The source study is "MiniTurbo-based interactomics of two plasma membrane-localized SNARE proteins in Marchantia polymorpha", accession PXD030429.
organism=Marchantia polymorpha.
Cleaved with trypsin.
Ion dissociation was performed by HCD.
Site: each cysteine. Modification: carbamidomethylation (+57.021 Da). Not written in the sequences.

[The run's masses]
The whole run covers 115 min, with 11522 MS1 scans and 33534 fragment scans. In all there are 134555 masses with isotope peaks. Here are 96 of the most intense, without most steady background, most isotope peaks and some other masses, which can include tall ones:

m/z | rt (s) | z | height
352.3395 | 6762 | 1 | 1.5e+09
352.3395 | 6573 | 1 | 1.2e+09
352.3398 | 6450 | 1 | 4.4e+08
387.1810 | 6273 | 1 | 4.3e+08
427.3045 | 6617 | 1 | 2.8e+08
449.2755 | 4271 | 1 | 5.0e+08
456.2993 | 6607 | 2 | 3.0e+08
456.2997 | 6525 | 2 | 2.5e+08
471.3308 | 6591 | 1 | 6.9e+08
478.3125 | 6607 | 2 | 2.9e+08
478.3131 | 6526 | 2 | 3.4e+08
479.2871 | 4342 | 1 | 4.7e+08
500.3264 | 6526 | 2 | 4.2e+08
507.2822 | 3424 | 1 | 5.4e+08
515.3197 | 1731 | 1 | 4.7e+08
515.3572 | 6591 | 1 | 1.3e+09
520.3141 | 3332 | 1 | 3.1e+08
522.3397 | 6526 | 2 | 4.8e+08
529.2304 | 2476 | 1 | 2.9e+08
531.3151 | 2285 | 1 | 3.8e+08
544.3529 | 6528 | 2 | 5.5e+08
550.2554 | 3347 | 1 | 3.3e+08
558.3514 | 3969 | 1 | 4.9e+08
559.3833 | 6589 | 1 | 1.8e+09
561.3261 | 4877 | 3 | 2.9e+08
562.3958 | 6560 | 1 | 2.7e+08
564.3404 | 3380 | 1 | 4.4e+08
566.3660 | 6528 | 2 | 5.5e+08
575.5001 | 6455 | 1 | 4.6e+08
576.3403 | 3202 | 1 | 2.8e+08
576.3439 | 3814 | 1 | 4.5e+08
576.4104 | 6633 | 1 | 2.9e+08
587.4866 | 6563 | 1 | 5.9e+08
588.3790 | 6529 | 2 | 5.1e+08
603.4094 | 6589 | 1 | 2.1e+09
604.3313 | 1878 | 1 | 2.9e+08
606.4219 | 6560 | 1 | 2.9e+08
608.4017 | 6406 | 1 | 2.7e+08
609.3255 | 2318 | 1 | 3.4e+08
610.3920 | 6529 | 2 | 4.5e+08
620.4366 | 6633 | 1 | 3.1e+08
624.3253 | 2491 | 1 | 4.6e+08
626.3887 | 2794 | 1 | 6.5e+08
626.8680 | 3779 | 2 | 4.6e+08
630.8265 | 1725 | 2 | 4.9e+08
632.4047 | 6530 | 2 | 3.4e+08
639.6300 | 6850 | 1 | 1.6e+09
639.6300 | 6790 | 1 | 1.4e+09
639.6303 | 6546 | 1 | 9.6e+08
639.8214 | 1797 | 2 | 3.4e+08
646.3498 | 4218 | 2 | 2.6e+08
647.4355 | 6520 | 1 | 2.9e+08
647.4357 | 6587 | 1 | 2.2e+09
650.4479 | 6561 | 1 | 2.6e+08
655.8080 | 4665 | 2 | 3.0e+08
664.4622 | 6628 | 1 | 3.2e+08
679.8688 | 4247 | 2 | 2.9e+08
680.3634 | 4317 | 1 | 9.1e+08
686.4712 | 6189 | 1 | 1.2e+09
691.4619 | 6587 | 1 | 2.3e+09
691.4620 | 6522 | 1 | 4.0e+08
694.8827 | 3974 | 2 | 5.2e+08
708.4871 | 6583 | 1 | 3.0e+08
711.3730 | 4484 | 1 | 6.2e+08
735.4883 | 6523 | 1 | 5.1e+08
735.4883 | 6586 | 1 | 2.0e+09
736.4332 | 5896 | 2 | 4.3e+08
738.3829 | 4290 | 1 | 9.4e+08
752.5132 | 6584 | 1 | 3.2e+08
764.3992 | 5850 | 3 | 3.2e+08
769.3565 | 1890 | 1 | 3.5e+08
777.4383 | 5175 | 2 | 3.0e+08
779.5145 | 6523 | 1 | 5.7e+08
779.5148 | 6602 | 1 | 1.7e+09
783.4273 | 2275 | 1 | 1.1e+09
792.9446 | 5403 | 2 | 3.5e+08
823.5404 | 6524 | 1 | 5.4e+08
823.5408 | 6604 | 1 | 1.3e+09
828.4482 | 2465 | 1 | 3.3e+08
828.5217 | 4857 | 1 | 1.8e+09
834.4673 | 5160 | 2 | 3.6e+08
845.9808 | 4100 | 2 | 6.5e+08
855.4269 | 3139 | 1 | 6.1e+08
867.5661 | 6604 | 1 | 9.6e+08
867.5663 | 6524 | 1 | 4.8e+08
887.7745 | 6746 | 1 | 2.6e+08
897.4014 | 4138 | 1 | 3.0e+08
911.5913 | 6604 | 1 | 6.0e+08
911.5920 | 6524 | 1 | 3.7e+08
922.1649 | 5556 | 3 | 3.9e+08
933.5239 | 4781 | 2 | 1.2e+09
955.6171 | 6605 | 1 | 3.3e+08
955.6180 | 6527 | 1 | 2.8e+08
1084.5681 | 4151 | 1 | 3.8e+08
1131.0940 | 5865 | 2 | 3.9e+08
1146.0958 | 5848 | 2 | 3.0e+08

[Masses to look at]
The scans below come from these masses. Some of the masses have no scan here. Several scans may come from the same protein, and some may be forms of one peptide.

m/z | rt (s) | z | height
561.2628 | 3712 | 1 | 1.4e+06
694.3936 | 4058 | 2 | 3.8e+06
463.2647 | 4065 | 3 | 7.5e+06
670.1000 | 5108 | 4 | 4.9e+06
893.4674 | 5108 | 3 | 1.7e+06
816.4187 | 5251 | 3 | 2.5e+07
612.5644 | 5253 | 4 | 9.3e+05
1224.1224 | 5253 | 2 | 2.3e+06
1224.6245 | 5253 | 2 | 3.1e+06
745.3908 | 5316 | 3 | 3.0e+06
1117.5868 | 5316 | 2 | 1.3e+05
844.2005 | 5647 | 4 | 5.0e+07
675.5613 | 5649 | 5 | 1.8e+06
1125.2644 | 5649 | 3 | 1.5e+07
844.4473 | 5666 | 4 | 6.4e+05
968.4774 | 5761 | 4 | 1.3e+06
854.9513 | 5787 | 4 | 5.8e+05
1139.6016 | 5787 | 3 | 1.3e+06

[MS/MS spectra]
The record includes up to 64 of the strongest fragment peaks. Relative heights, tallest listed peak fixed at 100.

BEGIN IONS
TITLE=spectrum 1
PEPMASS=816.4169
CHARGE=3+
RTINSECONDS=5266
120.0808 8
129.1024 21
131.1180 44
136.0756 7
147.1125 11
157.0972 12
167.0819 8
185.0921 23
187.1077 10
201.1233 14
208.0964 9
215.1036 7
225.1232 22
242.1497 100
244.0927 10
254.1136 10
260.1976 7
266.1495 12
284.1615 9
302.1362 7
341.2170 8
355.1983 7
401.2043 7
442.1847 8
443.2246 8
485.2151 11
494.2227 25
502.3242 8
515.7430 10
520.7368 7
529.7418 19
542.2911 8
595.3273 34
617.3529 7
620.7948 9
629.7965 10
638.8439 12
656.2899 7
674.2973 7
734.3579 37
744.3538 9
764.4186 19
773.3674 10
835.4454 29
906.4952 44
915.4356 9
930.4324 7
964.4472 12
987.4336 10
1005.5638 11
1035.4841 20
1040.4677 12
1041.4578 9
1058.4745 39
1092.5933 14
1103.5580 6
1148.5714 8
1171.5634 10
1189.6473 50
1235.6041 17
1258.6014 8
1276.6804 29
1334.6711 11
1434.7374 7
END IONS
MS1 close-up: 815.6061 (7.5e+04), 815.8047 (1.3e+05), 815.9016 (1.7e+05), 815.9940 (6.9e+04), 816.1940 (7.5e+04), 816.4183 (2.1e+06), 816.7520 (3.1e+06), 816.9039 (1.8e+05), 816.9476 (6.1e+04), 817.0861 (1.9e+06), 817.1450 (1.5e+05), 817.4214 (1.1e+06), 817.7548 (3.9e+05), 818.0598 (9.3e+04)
Hits:
* ENAKVDSADGAISPSVAAFDELLK, probability 99%
Marked peaks: 147.1125 = y1, 260.1976 = y2, 502.3242 = y4, 617.3529 = y5, 764.4186 = y6, 906.4952 = y8, 1005.5638 = y9, 1092.5933 = y10, 1189.6473 = y11, 595.3273 = y11 2+, 1276.6804 = y12, 638.8439 = y12 2+, 244.0927 = b2, 443.2246 = b4, 542.2911 = b5, 744.3538 = b7, 987.4336 = b10, 494.2227 = b10 2+, 1058.4745 = b11, 529.7418 = b11 2+, 1171.5634 = b12, 1258.6014 = b13, 629.7965 = b13 2+, 129.1024 = y1-H2O, 485.2151 = b10-H2O 2+, 1040.4677 = b11-H2O, 1041.4578 = b11-NH3, 520.7368 = b11-H2O 2+, 620.7948 = b13-H2O 2+, 964.4472 = b20-H2O 2+, 157.0972 = SP-CO internal, 167.0819 = SP-H2O internal, 185.0921 = SP internal, 187.1077 = SV internal, 201.1233 = IS internal, 215.1036 = VD internal, 242.1497 = GAI internal, 266.1495 = PSV-H2O internal, 284.1615 = PSV internal, 302.1362 = VDS internal, 355.1983 = PSVA internal, 120.0808 = immonium F

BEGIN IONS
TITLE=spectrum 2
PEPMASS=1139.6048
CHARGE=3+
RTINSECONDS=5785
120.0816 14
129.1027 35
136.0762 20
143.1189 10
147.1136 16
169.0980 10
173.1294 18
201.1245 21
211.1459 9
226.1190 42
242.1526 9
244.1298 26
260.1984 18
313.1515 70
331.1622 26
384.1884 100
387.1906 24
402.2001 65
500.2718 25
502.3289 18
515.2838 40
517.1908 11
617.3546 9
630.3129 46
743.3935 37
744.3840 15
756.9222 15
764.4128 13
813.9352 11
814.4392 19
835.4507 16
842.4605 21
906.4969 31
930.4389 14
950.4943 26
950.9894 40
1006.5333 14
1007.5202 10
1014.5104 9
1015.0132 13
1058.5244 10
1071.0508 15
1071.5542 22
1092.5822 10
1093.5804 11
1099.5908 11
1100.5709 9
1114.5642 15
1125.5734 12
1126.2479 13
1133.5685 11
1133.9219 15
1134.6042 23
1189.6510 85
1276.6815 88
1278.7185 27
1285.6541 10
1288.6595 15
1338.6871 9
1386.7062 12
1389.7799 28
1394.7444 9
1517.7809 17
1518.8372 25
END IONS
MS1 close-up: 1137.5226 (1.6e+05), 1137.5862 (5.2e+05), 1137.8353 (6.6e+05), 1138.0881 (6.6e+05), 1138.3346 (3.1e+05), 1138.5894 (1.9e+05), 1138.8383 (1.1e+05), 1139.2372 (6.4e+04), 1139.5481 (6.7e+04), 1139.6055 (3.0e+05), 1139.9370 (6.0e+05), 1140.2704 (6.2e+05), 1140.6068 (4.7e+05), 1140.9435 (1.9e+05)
Relative to scan 1, this peptide measures about 969.56 Da heavier. Shared peaks include that scan's y2, y4, y5, y6, y8, y10, y11 and y12. Moved by the same mass, divided by the ion's charge: scan 1's b11 2+ to 1014.5104 (b20 2+ here), b13 2+ to 1114.5642 (b22 2+ here).
Hits:
* (carb)-SISALDLVKENAKVDSADGAISPSVAAFDELLK, probability 90%
Marked peaks: 147.1136 = y1, 260.1984 = y2, 502.3289 = y4, 617.3546 = y5, 764.4128 = y6, 835.4507 = y7, 906.4969 = y8, 1092.5822 = y10, 1189.6510 = y11, 1276.6815 = y12, 1389.7799 = y13, 244.1298 = b2, 331.1622 = b3, 402.2001 = b4, 515.2838 = b5, 630.3129 = b6, 743.3935 = b7, 842.4605 = b8, 1099.5908 = b10, 813.9352 = b15 2+, 950.4943 = b18 2+, 1014.5104 = b20 2+, 1071.0508 = b21 2+, 1114.5642 = b22 2+, 129.1027 = y1-H2O, 1058.5244 = y21-NH3 2+, 1093.5804 = y22-H2O 2+, 226.1190 = b2-H2O, 313.1515 = b3-H2O, 384.1884 = b4-H2O, 1394.7444 = b13-H2O, 1133.9219 = p-NH3 3+, 173.1294 = IS-CO internal, 201.1245 = IS internal, 242.1526 = GAI internal, 387.1906 = SALD internal, 120.0816 = immonium F, 814.4392 = b15 2+ 13C, 950.9894 = b18 2+ 13C, 1015.0132 = b20 2+ 13C, 1071.5542 = b21 2+ 13C

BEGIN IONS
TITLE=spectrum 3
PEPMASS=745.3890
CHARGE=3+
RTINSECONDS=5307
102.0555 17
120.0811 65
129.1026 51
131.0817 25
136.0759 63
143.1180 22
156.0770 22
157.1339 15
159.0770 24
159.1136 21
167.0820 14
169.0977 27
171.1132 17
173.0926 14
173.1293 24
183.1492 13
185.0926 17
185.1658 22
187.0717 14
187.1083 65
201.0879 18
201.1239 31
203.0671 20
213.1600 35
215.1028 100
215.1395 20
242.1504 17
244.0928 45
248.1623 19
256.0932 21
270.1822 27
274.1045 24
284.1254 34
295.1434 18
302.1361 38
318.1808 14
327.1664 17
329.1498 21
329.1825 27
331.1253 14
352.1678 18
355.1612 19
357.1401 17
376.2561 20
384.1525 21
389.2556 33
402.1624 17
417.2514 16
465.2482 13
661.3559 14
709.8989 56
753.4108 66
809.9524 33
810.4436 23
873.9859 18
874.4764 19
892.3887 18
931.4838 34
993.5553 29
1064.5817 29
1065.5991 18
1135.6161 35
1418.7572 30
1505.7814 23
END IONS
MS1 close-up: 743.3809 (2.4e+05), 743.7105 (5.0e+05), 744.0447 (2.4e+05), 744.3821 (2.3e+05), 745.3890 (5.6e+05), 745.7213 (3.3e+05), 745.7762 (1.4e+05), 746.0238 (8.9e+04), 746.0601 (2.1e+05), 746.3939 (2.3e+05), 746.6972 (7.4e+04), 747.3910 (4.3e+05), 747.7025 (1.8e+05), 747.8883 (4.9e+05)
Hits:
* VDSADGAISPSVAAFDELLKTK, probability 99%
Marked peaks: 248.1623 = y2, 376.2561 = y3, 993.5553 = y8, 1064.5817 = y9, 1135.6161 = y10, 709.8989 = y13 2+, 753.4108 = y14 2+, 809.9524 = y15 2+, 873.9859 = y17 2+, 931.4838 = y18 2+, 215.1028 = b2, 302.1361 = b3, 129.1026 = y1-H2O, 284.1254 = b3-H2O, 355.1612 = b4-H2O, 187.1083 = a2, 242.1504 = GAI internal, 244.0928 = ADG internal, 256.0932 = DSA-H2O internal, 274.1045 = DSA internal, 329.1825 = GAIS internal, 331.1253 = SADG internal, 102.0555 = immonium E, 120.0811 = immonium F

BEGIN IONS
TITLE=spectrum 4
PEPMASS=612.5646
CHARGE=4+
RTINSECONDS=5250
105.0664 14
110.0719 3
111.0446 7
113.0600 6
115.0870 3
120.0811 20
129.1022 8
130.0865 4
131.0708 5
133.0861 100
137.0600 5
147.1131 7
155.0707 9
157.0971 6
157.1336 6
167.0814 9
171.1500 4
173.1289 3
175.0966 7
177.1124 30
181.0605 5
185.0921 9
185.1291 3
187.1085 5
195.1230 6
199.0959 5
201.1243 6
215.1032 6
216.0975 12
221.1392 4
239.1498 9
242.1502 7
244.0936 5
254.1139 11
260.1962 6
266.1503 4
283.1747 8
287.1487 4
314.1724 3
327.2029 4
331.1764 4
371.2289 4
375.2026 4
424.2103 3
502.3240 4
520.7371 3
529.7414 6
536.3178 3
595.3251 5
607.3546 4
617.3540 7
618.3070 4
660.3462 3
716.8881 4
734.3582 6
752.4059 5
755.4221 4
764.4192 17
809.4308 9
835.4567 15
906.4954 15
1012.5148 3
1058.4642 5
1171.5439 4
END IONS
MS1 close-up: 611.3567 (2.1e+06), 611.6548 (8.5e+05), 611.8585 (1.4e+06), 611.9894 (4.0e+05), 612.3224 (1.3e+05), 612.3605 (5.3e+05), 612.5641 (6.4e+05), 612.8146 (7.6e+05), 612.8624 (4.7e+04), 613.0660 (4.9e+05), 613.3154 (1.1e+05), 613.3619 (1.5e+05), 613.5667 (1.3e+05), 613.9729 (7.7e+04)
Same neutral mass as scan 1, in a different charge state and at about the same time. The peaks in common include scan 1's b12, y1, y2, y4, y5, y6, y8 and y11 2+.
Hits:
* ENAKVDSADGAISPSVAAFDELLK, probability 90%
Marked peaks: 147.1131 = y1, 260.1962 = y2, 502.3240 = y4, 617.3540 = y5, 764.4192 = y6, 835.4567 = y7, 906.4954 = y8, 595.3251 = y11 2+, 244.0936 = b2, 1058.4642 = b11, 529.7414 = b11 2+, 1171.5439 = b12, 129.1022 = y1-H2O, 130.0865 = y1-NH3, 520.7371 = b11-H2O 2+, 216.0975 = a2, 242.1502 = GAI internal, 120.0811 = immonium F

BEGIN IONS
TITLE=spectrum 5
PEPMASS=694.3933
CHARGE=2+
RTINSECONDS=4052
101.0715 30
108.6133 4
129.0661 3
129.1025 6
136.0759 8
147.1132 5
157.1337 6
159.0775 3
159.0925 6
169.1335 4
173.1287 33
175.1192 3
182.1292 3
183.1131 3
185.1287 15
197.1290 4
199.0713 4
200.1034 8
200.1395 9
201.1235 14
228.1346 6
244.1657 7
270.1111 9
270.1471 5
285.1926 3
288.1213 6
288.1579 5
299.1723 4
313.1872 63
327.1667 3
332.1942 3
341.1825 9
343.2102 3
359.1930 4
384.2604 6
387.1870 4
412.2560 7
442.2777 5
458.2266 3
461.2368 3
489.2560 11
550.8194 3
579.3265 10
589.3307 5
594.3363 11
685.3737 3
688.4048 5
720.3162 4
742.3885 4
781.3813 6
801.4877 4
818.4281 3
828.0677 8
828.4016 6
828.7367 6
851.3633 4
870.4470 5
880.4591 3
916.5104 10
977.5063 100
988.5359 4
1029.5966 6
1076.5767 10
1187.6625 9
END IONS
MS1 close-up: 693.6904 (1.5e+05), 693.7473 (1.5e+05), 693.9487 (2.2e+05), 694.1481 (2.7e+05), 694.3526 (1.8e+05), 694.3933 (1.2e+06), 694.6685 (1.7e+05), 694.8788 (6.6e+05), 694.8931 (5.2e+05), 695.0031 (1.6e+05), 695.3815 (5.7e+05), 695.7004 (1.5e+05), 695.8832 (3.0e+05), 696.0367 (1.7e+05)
Hits:
* SISALDLVKENAK, probability 99%
Marked peaks: 147.1132 = y1, 332.1942 = y3, 461.2368 = y4, 589.3307 = y5, 688.4048 = y6, 801.4877 = y7, 916.5104 = y8, 1029.5966 = y9, 550.8194 = y10 2+, 1187.6625 = y11, 594.3363 = y11 2+, 201.1235 = b2, 288.1579 = b3, 359.1930 = b4, 129.1025 = y1-H2O, 200.1395 = y2-H2O, 183.1131 = b2-H2O, 270.1471 = b3-H2O, 341.1825 = b4-H2O, 173.1287 = a2, 387.1870 = SALD internal
Another precursor seems to contribute: IAQVPVSDAYLGR (2+), giving 175.1192 = y1, 185.1287 = b2, 313.1872 = b3, 412.2560 = b4, 579.3265 = y5, 781.3813 = y7, 880.4591 = y8, 977.5063 = y9, 1076.5767 = y10

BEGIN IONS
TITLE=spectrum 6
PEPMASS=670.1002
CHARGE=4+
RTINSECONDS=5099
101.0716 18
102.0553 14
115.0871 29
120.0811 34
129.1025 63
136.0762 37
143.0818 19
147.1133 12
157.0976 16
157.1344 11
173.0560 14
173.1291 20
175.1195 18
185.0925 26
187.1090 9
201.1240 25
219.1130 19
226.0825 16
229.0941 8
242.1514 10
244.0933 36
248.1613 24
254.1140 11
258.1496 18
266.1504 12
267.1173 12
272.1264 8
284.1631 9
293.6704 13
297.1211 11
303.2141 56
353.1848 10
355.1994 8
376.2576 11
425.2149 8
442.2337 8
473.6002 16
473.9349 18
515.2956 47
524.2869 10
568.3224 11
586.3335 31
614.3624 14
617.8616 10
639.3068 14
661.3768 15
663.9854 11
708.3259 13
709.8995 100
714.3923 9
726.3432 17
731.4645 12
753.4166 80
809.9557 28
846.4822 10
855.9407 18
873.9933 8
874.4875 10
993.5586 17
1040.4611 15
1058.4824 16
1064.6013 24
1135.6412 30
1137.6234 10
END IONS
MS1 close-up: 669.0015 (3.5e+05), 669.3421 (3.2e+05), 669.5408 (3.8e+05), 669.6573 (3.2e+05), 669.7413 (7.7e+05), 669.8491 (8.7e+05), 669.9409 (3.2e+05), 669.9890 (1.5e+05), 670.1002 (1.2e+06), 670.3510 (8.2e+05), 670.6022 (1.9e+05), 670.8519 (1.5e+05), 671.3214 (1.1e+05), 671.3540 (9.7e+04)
Hits:
* ENAKVDSADGAISPSVAAFDELLKTK with an M+1 precursor, probability 99%
Marked peaks: 147.1133 = y1, 248.1613 = y2, 376.2576 = y3, 731.4645 = y6, 846.4822 = y7, 993.5586 = y8, 1064.6013 = y9, 1135.6412 = y10, 568.3224 = y10 2+, 617.8616 = y11 2+, 661.3768 = y12 2+, 709.8995 = y13 2+, 473.6002 = y13 3+, 753.4166 = y14 2+, 809.9557 = y15 2+, 873.9933 = y17 2+, 244.0933 = b2, 1058.4824 = b11, 129.1025 = y1-H2O, 226.0825 = b2-H2O, 297.1211 = b3-H2O, 425.2149 = b4-H2O, 524.2869 = b5-H2O, 639.3068 = b6-H2O, 726.3432 = b7-H2O, 1040.4611 = b11-H2O, 102.0553 = a1, 115.0871 = AA-CO internal, 143.0818 = AA internal, 157.0976 = SP-CO internal, 173.0560 = DG internal, 173.1291 = IS-CO internal, 185.0925 = SP internal, 187.1090 = SV internal, 201.1240 = IS internal, 219.1130 = AF internal, 242.1514 = GAI internal, 254.1140 = SPS-H2O internal, 266.1504 = PSV-H2O internal, 272.1264 = SPS internal, 284.1631 = PSV internal, 355.1994 = PSVA internal, 120.0811 = immonium F, 473.9349 = y13 3+ 13C, 874.4875 = y17 2+ 13C

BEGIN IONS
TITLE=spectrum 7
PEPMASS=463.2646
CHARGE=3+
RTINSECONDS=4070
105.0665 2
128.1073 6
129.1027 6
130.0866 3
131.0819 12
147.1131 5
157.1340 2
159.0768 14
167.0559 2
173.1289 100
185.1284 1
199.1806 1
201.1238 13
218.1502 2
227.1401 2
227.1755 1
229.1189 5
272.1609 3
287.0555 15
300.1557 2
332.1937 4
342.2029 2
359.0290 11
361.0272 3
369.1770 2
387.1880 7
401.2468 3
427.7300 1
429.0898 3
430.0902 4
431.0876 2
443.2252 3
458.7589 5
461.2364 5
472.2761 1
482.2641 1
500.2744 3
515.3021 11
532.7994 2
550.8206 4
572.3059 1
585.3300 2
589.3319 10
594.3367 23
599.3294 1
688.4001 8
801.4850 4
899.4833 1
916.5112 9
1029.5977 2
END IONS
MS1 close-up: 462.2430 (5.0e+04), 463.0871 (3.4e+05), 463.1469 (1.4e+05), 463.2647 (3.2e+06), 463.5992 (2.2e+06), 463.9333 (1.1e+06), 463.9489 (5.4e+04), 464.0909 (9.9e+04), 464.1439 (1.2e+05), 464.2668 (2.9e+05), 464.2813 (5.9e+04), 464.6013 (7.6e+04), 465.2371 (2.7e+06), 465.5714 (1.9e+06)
Same neutral mass as scan 5, at another charge and at about the same time. Recurring here: scan 5's y4, y5, y6, y7, y8, y9, y10 2+ and y11 2+.
Hits:
* SISALDLVKENAK, probability 99%
Marked peaks: 147.1131 = y1, 218.1502 = y2, 332.1937 = y3, 461.2364 = y4, 589.3319 = y5, 688.4001 = y6, 801.4850 = y7, 401.2468 = y7 2+, 916.5112 = y8, 458.7589 = y8 2+, 1029.5977 = y9, 515.3021 = y9 2+, 550.8206 = y10 2+, 594.3367 = y11 2+, 201.1238 = b2, 472.2761 = b5, 129.1027 = y1-H2O, 130.0866 = y1-NH3, 443.2252 = y4-H2O, 572.3059 = y5-NH3, 899.4833 = y8-NH3, 585.3300 = y11-H2O 2+, 173.1289 = a2, 131.0819 = SA-CO internal, 157.1340 = AL-CO internal, 159.0768 = SA internal, 185.1284 = AL internal, 229.1189 = LD internal, 272.1609 = ISA internal, 300.1557 = ALD internal, 342.2029 = LDL internal, 387.1880 = SALD internal

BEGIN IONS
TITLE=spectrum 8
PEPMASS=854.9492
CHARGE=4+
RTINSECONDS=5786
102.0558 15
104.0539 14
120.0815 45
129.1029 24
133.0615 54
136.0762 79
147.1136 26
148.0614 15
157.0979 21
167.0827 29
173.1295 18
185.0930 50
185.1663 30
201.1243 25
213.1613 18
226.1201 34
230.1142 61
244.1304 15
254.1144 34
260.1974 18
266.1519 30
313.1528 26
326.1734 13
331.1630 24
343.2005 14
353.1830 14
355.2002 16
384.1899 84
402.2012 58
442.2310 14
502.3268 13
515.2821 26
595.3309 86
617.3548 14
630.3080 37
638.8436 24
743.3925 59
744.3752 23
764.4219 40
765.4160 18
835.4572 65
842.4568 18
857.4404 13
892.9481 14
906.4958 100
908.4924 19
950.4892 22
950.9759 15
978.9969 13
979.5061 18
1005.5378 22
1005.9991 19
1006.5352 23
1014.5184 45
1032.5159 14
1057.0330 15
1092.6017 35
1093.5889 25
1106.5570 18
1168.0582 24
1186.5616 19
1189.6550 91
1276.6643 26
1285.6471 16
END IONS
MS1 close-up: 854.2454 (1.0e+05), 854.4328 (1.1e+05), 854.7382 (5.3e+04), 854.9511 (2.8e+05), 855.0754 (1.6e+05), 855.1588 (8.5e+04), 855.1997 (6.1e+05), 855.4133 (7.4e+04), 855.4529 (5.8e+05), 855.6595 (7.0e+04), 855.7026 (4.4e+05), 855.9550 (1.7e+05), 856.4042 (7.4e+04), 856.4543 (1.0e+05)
Same neutral mass as scan 2, at another charge and at about the same time. Shared peaks include scan 2's y4, y5, y6, y7, y8, y10, y11 and y12.
Hits:
* (carb)-SISALDLVKENAKVDSADGAISPSVAAFDELLK, probability 90%
Marked peaks: 147.1136 = y1, 260.1974 = y2, 502.3268 = y4, 617.3548 = y5, 764.4219 = y6, 835.4572 = y7, 906.4958 = y8, 1092.6017 = y10, 1189.6550 = y11, 595.3309 = y11 2+, 1276.6643 = y12, 638.8436 = y12 2+, 244.1304 = b2, 331.1630 = b3, 402.2012 = b4, 515.2821 = b5, 630.3080 = b6, 743.3925 = b7, 842.4568 = b8, 857.4404 = b16 2+, 950.4892 = b18 2+, 978.9969 = b19 2+, 1014.5184 = b20 2+, 129.1029 = y1-H2O, 1093.5889 = y22-H2O 2+, 226.1201 = b2-H2O, 313.1528 = b3-H2O, 384.1899 = b4-H2O, 1005.9991 = b20-NH3 2+, 157.0979 = SP-CO internal, 167.0827 = SP-H2O internal, 173.1295 = IS-CO internal, 185.0930 = SP internal, 185.1663 = LV-CO internal, 201.1243 = IS internal, 213.1613 = LV internal, 343.2005 = KVD internal, 355.2002 = PSVA internal, 102.0558 = immonium E, 120.0815 = immonium F, 979.5061 = b19 2+ 13C

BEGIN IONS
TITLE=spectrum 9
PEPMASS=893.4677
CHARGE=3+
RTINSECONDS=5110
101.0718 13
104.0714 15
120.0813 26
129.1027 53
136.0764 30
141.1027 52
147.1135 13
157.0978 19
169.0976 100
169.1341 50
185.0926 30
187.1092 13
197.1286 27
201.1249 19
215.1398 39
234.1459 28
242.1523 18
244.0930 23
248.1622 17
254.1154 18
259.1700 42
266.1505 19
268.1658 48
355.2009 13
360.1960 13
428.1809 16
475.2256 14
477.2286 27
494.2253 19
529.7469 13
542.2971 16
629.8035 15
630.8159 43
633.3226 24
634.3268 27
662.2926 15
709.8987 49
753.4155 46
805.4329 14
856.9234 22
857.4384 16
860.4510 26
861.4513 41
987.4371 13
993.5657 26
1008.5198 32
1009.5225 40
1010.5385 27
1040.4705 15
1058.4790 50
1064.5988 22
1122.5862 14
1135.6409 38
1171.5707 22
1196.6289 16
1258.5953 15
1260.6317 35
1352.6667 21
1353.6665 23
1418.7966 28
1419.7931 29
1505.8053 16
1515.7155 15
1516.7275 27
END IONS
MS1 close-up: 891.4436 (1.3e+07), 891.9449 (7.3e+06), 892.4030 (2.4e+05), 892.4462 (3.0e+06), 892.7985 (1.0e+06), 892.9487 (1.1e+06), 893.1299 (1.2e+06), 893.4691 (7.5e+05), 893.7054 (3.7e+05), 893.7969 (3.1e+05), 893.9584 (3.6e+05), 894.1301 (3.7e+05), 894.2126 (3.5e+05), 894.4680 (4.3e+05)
Hits:
* ENAKVDSADGAISPSVAAFDELLKTK with an M+2 precursor, probability 90%
Marked peaks: 147.1135 = y1, 248.1622 = y2, 993.5657 = y8, 1064.5988 = y9, 1135.6409 = y10, 1418.7966 = y13, 709.8987 = y13 2+, 1505.8053 = y14, 753.4155 = y14 2+, 1010.5385 = y20 2+, 244.0930 = b2, 542.2971 = b5, 987.4371 = b10, 494.2253 = b10 2+, 1058.4790 = b11, 529.7469 = b11 2+, 1171.5707 = b12, 1258.5953 = b13, 629.8035 = b13 2+, 129.1027 = y1-H2O, 1040.4705 = b11-H2O, 242.1523 = GAI internal, 355.2009 = PSVA internal, 120.0813 = immonium F, 1419.7931 = y13 13C

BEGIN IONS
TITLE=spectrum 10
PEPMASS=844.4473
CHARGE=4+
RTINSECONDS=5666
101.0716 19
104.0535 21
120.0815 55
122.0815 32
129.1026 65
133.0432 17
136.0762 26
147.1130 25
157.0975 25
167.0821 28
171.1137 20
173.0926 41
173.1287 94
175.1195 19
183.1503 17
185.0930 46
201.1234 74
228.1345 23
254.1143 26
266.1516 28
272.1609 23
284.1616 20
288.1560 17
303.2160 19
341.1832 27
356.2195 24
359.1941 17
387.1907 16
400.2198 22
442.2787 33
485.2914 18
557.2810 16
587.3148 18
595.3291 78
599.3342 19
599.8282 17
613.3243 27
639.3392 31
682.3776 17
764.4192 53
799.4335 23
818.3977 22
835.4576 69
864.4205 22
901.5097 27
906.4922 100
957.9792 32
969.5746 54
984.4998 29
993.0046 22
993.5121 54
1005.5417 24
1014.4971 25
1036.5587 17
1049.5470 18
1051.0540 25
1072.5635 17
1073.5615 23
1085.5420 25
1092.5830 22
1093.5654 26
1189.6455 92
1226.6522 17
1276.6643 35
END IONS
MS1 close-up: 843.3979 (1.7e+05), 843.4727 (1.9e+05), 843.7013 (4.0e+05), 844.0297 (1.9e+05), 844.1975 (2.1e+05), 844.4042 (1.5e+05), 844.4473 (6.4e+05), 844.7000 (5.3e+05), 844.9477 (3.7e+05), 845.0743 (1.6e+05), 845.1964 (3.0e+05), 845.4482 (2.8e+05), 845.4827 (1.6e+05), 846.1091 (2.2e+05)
Relative to scan 8, the neutral mass is about 42.01 Da lighter. Recurring here: that scan's y1, y6, y7, y8, y10, y11, y11 2+ and y12. Moved by the same mass, divided by the ion's charge: scan 8's b19 2+ to 957.9792, b20 2+ to 993.5121.
Hits:
* SISALDLVKEN(deam)AKVDSADGAISPSVAAFDELLK, probability 70%
Marked peaks: 147.1130 = y1, 764.4192 = y6, 835.4576 = y7, 906.4922 = y8, 1092.5830 = y10, 1189.6455 = y11, 595.3291 = y11 2+, 1276.6643 = y12, 201.1234 = b2, 288.1560 = b3, 359.1941 = b4, 957.9792 = b19 2+, 993.5121 = b20 2+, 1093.5654 = b22 2+, 129.1026 = y1-H2O, 485.2914 = y4-NH3, 599.3342 = y5-H2O, 341.1832 = b4-H2O, 682.3776 = b7-H2O, 613.3243 = b12-NH3 2+, 984.4998 = b20-H2O 2+, 173.1287 = a2, 157.0975 = SP-CO internal, 167.0821 = SP-H2O internal, 171.1137 = VA internal, 185.0930 = SP internal, 266.1516 = PSV-H2O internal, 272.1609 = ISA internal, 284.1616 = PSV internal, 356.2195 = ELL internal, 387.1907 = SALD internal, 120.0815 = immonium F

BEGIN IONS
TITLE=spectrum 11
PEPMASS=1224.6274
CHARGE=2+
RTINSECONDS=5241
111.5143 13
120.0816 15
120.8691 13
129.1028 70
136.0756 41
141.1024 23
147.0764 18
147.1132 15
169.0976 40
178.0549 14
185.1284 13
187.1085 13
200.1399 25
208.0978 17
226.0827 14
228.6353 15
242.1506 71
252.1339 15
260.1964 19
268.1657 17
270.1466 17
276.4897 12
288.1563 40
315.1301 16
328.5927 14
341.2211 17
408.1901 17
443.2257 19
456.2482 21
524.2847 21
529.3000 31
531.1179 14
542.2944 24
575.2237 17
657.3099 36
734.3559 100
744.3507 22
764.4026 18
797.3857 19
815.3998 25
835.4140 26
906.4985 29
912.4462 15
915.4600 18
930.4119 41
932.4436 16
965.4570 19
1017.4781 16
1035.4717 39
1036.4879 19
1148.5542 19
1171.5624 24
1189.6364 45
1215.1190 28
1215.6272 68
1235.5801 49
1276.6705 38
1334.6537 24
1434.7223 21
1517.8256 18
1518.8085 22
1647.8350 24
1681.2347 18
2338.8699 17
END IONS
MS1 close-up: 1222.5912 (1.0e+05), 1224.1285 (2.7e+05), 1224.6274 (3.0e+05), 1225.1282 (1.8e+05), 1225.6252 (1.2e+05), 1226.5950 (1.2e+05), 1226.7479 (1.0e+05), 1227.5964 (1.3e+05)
Hits:
* ENAKVDSADGAISPSVAAFDELLK with an M+1 precursor, probability 99%
Marked peaks: 147.1132 = y1, 260.1964 = y2, 906.4985 = y8, 1189.6364 = y11, 1276.6705 = y12, 1517.8256 = y15, 315.1301 = b3, 443.2257 = b4, 542.2944 = b5, 657.3099 = b6, 744.3507 = b7, 815.3998 = b8, 930.4119 = b9, 1171.5624 = b12, 129.1028 = y1-H2O, 226.0827 = b2-H2O, 524.2847 = b5-H2O, 797.3857 = b8-H2O, 1215.1190 = p-H2O 2+, 1215.6272 = p-NH3 2+, 242.1506 = GAI internal, 120.0816 = immonium F

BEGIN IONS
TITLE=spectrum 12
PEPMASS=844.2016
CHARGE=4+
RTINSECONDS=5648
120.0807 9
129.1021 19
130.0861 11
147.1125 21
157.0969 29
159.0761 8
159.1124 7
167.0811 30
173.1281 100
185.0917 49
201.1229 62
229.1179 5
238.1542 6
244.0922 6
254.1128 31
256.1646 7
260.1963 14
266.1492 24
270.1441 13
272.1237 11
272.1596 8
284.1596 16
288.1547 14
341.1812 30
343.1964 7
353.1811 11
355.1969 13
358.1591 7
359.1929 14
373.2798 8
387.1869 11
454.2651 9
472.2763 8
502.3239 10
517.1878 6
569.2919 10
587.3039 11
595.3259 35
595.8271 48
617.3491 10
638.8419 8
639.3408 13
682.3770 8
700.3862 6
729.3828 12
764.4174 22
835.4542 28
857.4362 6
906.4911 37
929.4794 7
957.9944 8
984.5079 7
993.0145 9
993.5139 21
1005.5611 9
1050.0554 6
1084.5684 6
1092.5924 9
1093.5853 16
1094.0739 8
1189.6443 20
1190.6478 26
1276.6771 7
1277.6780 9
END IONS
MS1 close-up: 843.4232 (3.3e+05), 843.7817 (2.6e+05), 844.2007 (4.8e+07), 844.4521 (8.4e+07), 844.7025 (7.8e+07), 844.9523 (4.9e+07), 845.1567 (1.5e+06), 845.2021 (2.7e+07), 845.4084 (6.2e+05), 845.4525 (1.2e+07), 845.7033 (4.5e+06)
Compared with scan 8, this peptide measures about 42.99 Da lighter. Recurring here: scan 8's y6, y7, y8, y10, y11, y11 2+, y12 and y12 2+. Shifted by that mass, divided by the ion's charge: scan 8's b6 to 587.3039, b7 to 700.3862, b20 2+ to 993.0145.
Hits:
* SISALDLVKENAKVDSADGAISPSVAAFDELLK, probability 99%
Marked peaks: 147.1125 = y1, 260.1963 = y2, 373.2798 = y3, 502.3239 = y4, 617.3491 = y5, 764.4174 = y6, 835.4542 = y7, 906.4911 = y8, 1005.5611 = y9, 1092.5924 = y10, 1189.6443 = y11, 595.3259 = y11 2+, 1276.6771 = y12, 638.8419 = y12 2+, 201.1229 = b2, 288.1547 = b3, 359.1929 = b4, 472.2763 = b5, 587.3039 = b6, 700.3862 = b7, 993.0145 = b20 2+, 129.1021 = y1-H2O, 130.0861 = y1-NH3, 270.1441 = b3-H2O, 341.1812 = b4-H2O, 454.2651 = b5-H2O, 569.2919 = b6-H2O, 682.3770 = b7-H2O, 173.1281 = a2, 157.0969 = SP-CO internal, 159.0761 = SA internal, 167.0811 = SP-H2O internal, 185.0917 = SP internal, 229.1179 = LD internal, 244.0922 = EN internal, 254.1128 = SPS-H2O internal, 266.1492 = PSV-H2O internal, 272.1237 = SPS internal, 272.1596 = ISA internal, 284.1596 = PSV internal, 343.1964 = KVD internal, 355.1969 = PSVA internal, 358.1591 = DEL internal, 387.1869 = SALD internal, 120.0807 = immonium F, 595.8271 = y11 2+ 13C, 639.3408 = y12 2+ 13C, 993.5139 = b20 2+ 13C, 1190.6478 = y11 13C, 1277.6780 = y12 13C

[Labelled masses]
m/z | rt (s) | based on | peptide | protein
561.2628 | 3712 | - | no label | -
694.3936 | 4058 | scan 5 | SISALDLVKENAK | C-CAP/cofactor C-like domain-containing protein (A0A176VNS2)
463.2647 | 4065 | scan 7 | SISALDLVKENAK | C-CAP/cofactor C-like domain-containing protein (A0A176VNS2)
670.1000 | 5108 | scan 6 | ENAKVDSADGAISPSVAAFDELLKTK with an M+1 precursor | C-CAP/cofactor C-like domain-containing protein (A0A176VNS2)
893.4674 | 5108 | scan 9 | ENAKVDSADGAISPSVAAFDELLKTK with an M+2 precursor | C-CAP/cofactor C-like domain-containing protein (A0A176VNS2)
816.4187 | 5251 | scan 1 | ENAKVDSADGAISPSVAAFDELLK | C-CAP/cofactor C-like domain-containing protein (A0A176VNS2)
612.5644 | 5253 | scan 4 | ENAKVDSADGAISPSVAAFDELLK | C-CAP/cofactor C-like domain-containing protein (A0A176VNS2)
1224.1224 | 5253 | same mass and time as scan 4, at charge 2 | ENAKVDSADGAISPSVAAFDELLK | C-CAP/cofactor C-like domain-containing protein (A0A176VNS2)
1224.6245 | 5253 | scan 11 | ENAKVDSADGAISPSVAAFDELLK with an M+1 precursor | C-CAP/cofactor C-like domain-containing protein (A0A176VNS2)
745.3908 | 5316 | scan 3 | VDSADGAISPSVAAFDELLKTK | C-CAP/cofactor C-like domain-containing protein (A0A176VNS2)
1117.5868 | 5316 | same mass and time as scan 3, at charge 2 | VDSADGAISPSVAAFDELLKTK | C-CAP/cofactor C-like domain-containing protein (A0A176VNS2)
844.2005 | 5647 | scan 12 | SISALDLVKENAKVDSADGAISPSVAAFDELLK | C-CAP/cofactor C-like domain-containing protein (A0A176VNS2)
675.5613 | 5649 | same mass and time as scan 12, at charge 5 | SISALDLVKENAKVDSADGAISPSVAAFDELLK | C-CAP/cofactor C-like domain-containing protein (A0A176VNS2)
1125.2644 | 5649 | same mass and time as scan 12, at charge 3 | SISALDLVKENAKVDSADGAISPSVAAFDELLK | C-CAP/cofactor C-like domain-containing protein (A0A176VNS2)
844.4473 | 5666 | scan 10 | SISALDLVKEN(deam)AKVDSADGAISPSVAAFDELLK (uncertain) | C-CAP/cofactor C-like domain-containing protein (A0A176VNS2), if the peptide is right
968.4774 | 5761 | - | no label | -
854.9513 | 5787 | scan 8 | (carb)-SISALDLVKENAKVDSADGAISPSVAAFDELLK | C-CAP/cofactor C-like domain-containing protein (A0A176VNS2)
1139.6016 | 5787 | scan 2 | (carb)-SISALDLVKENAKVDSADGAISPSVAAFDELLK | C-CAP/cofactor C-like domain-containing protein (A0A176VNS2)

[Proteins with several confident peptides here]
- Scans 1, 2, 3, 4, 5, 6, 7, 8, 9, 11 and 12: 5 peptides of C-CAP/cofactor C-like domain-containing protein (AXG93_613s1030, A0A176VNS2). These scans cover residues 41-75 of its 520 residues. Scan 10 may belong here too.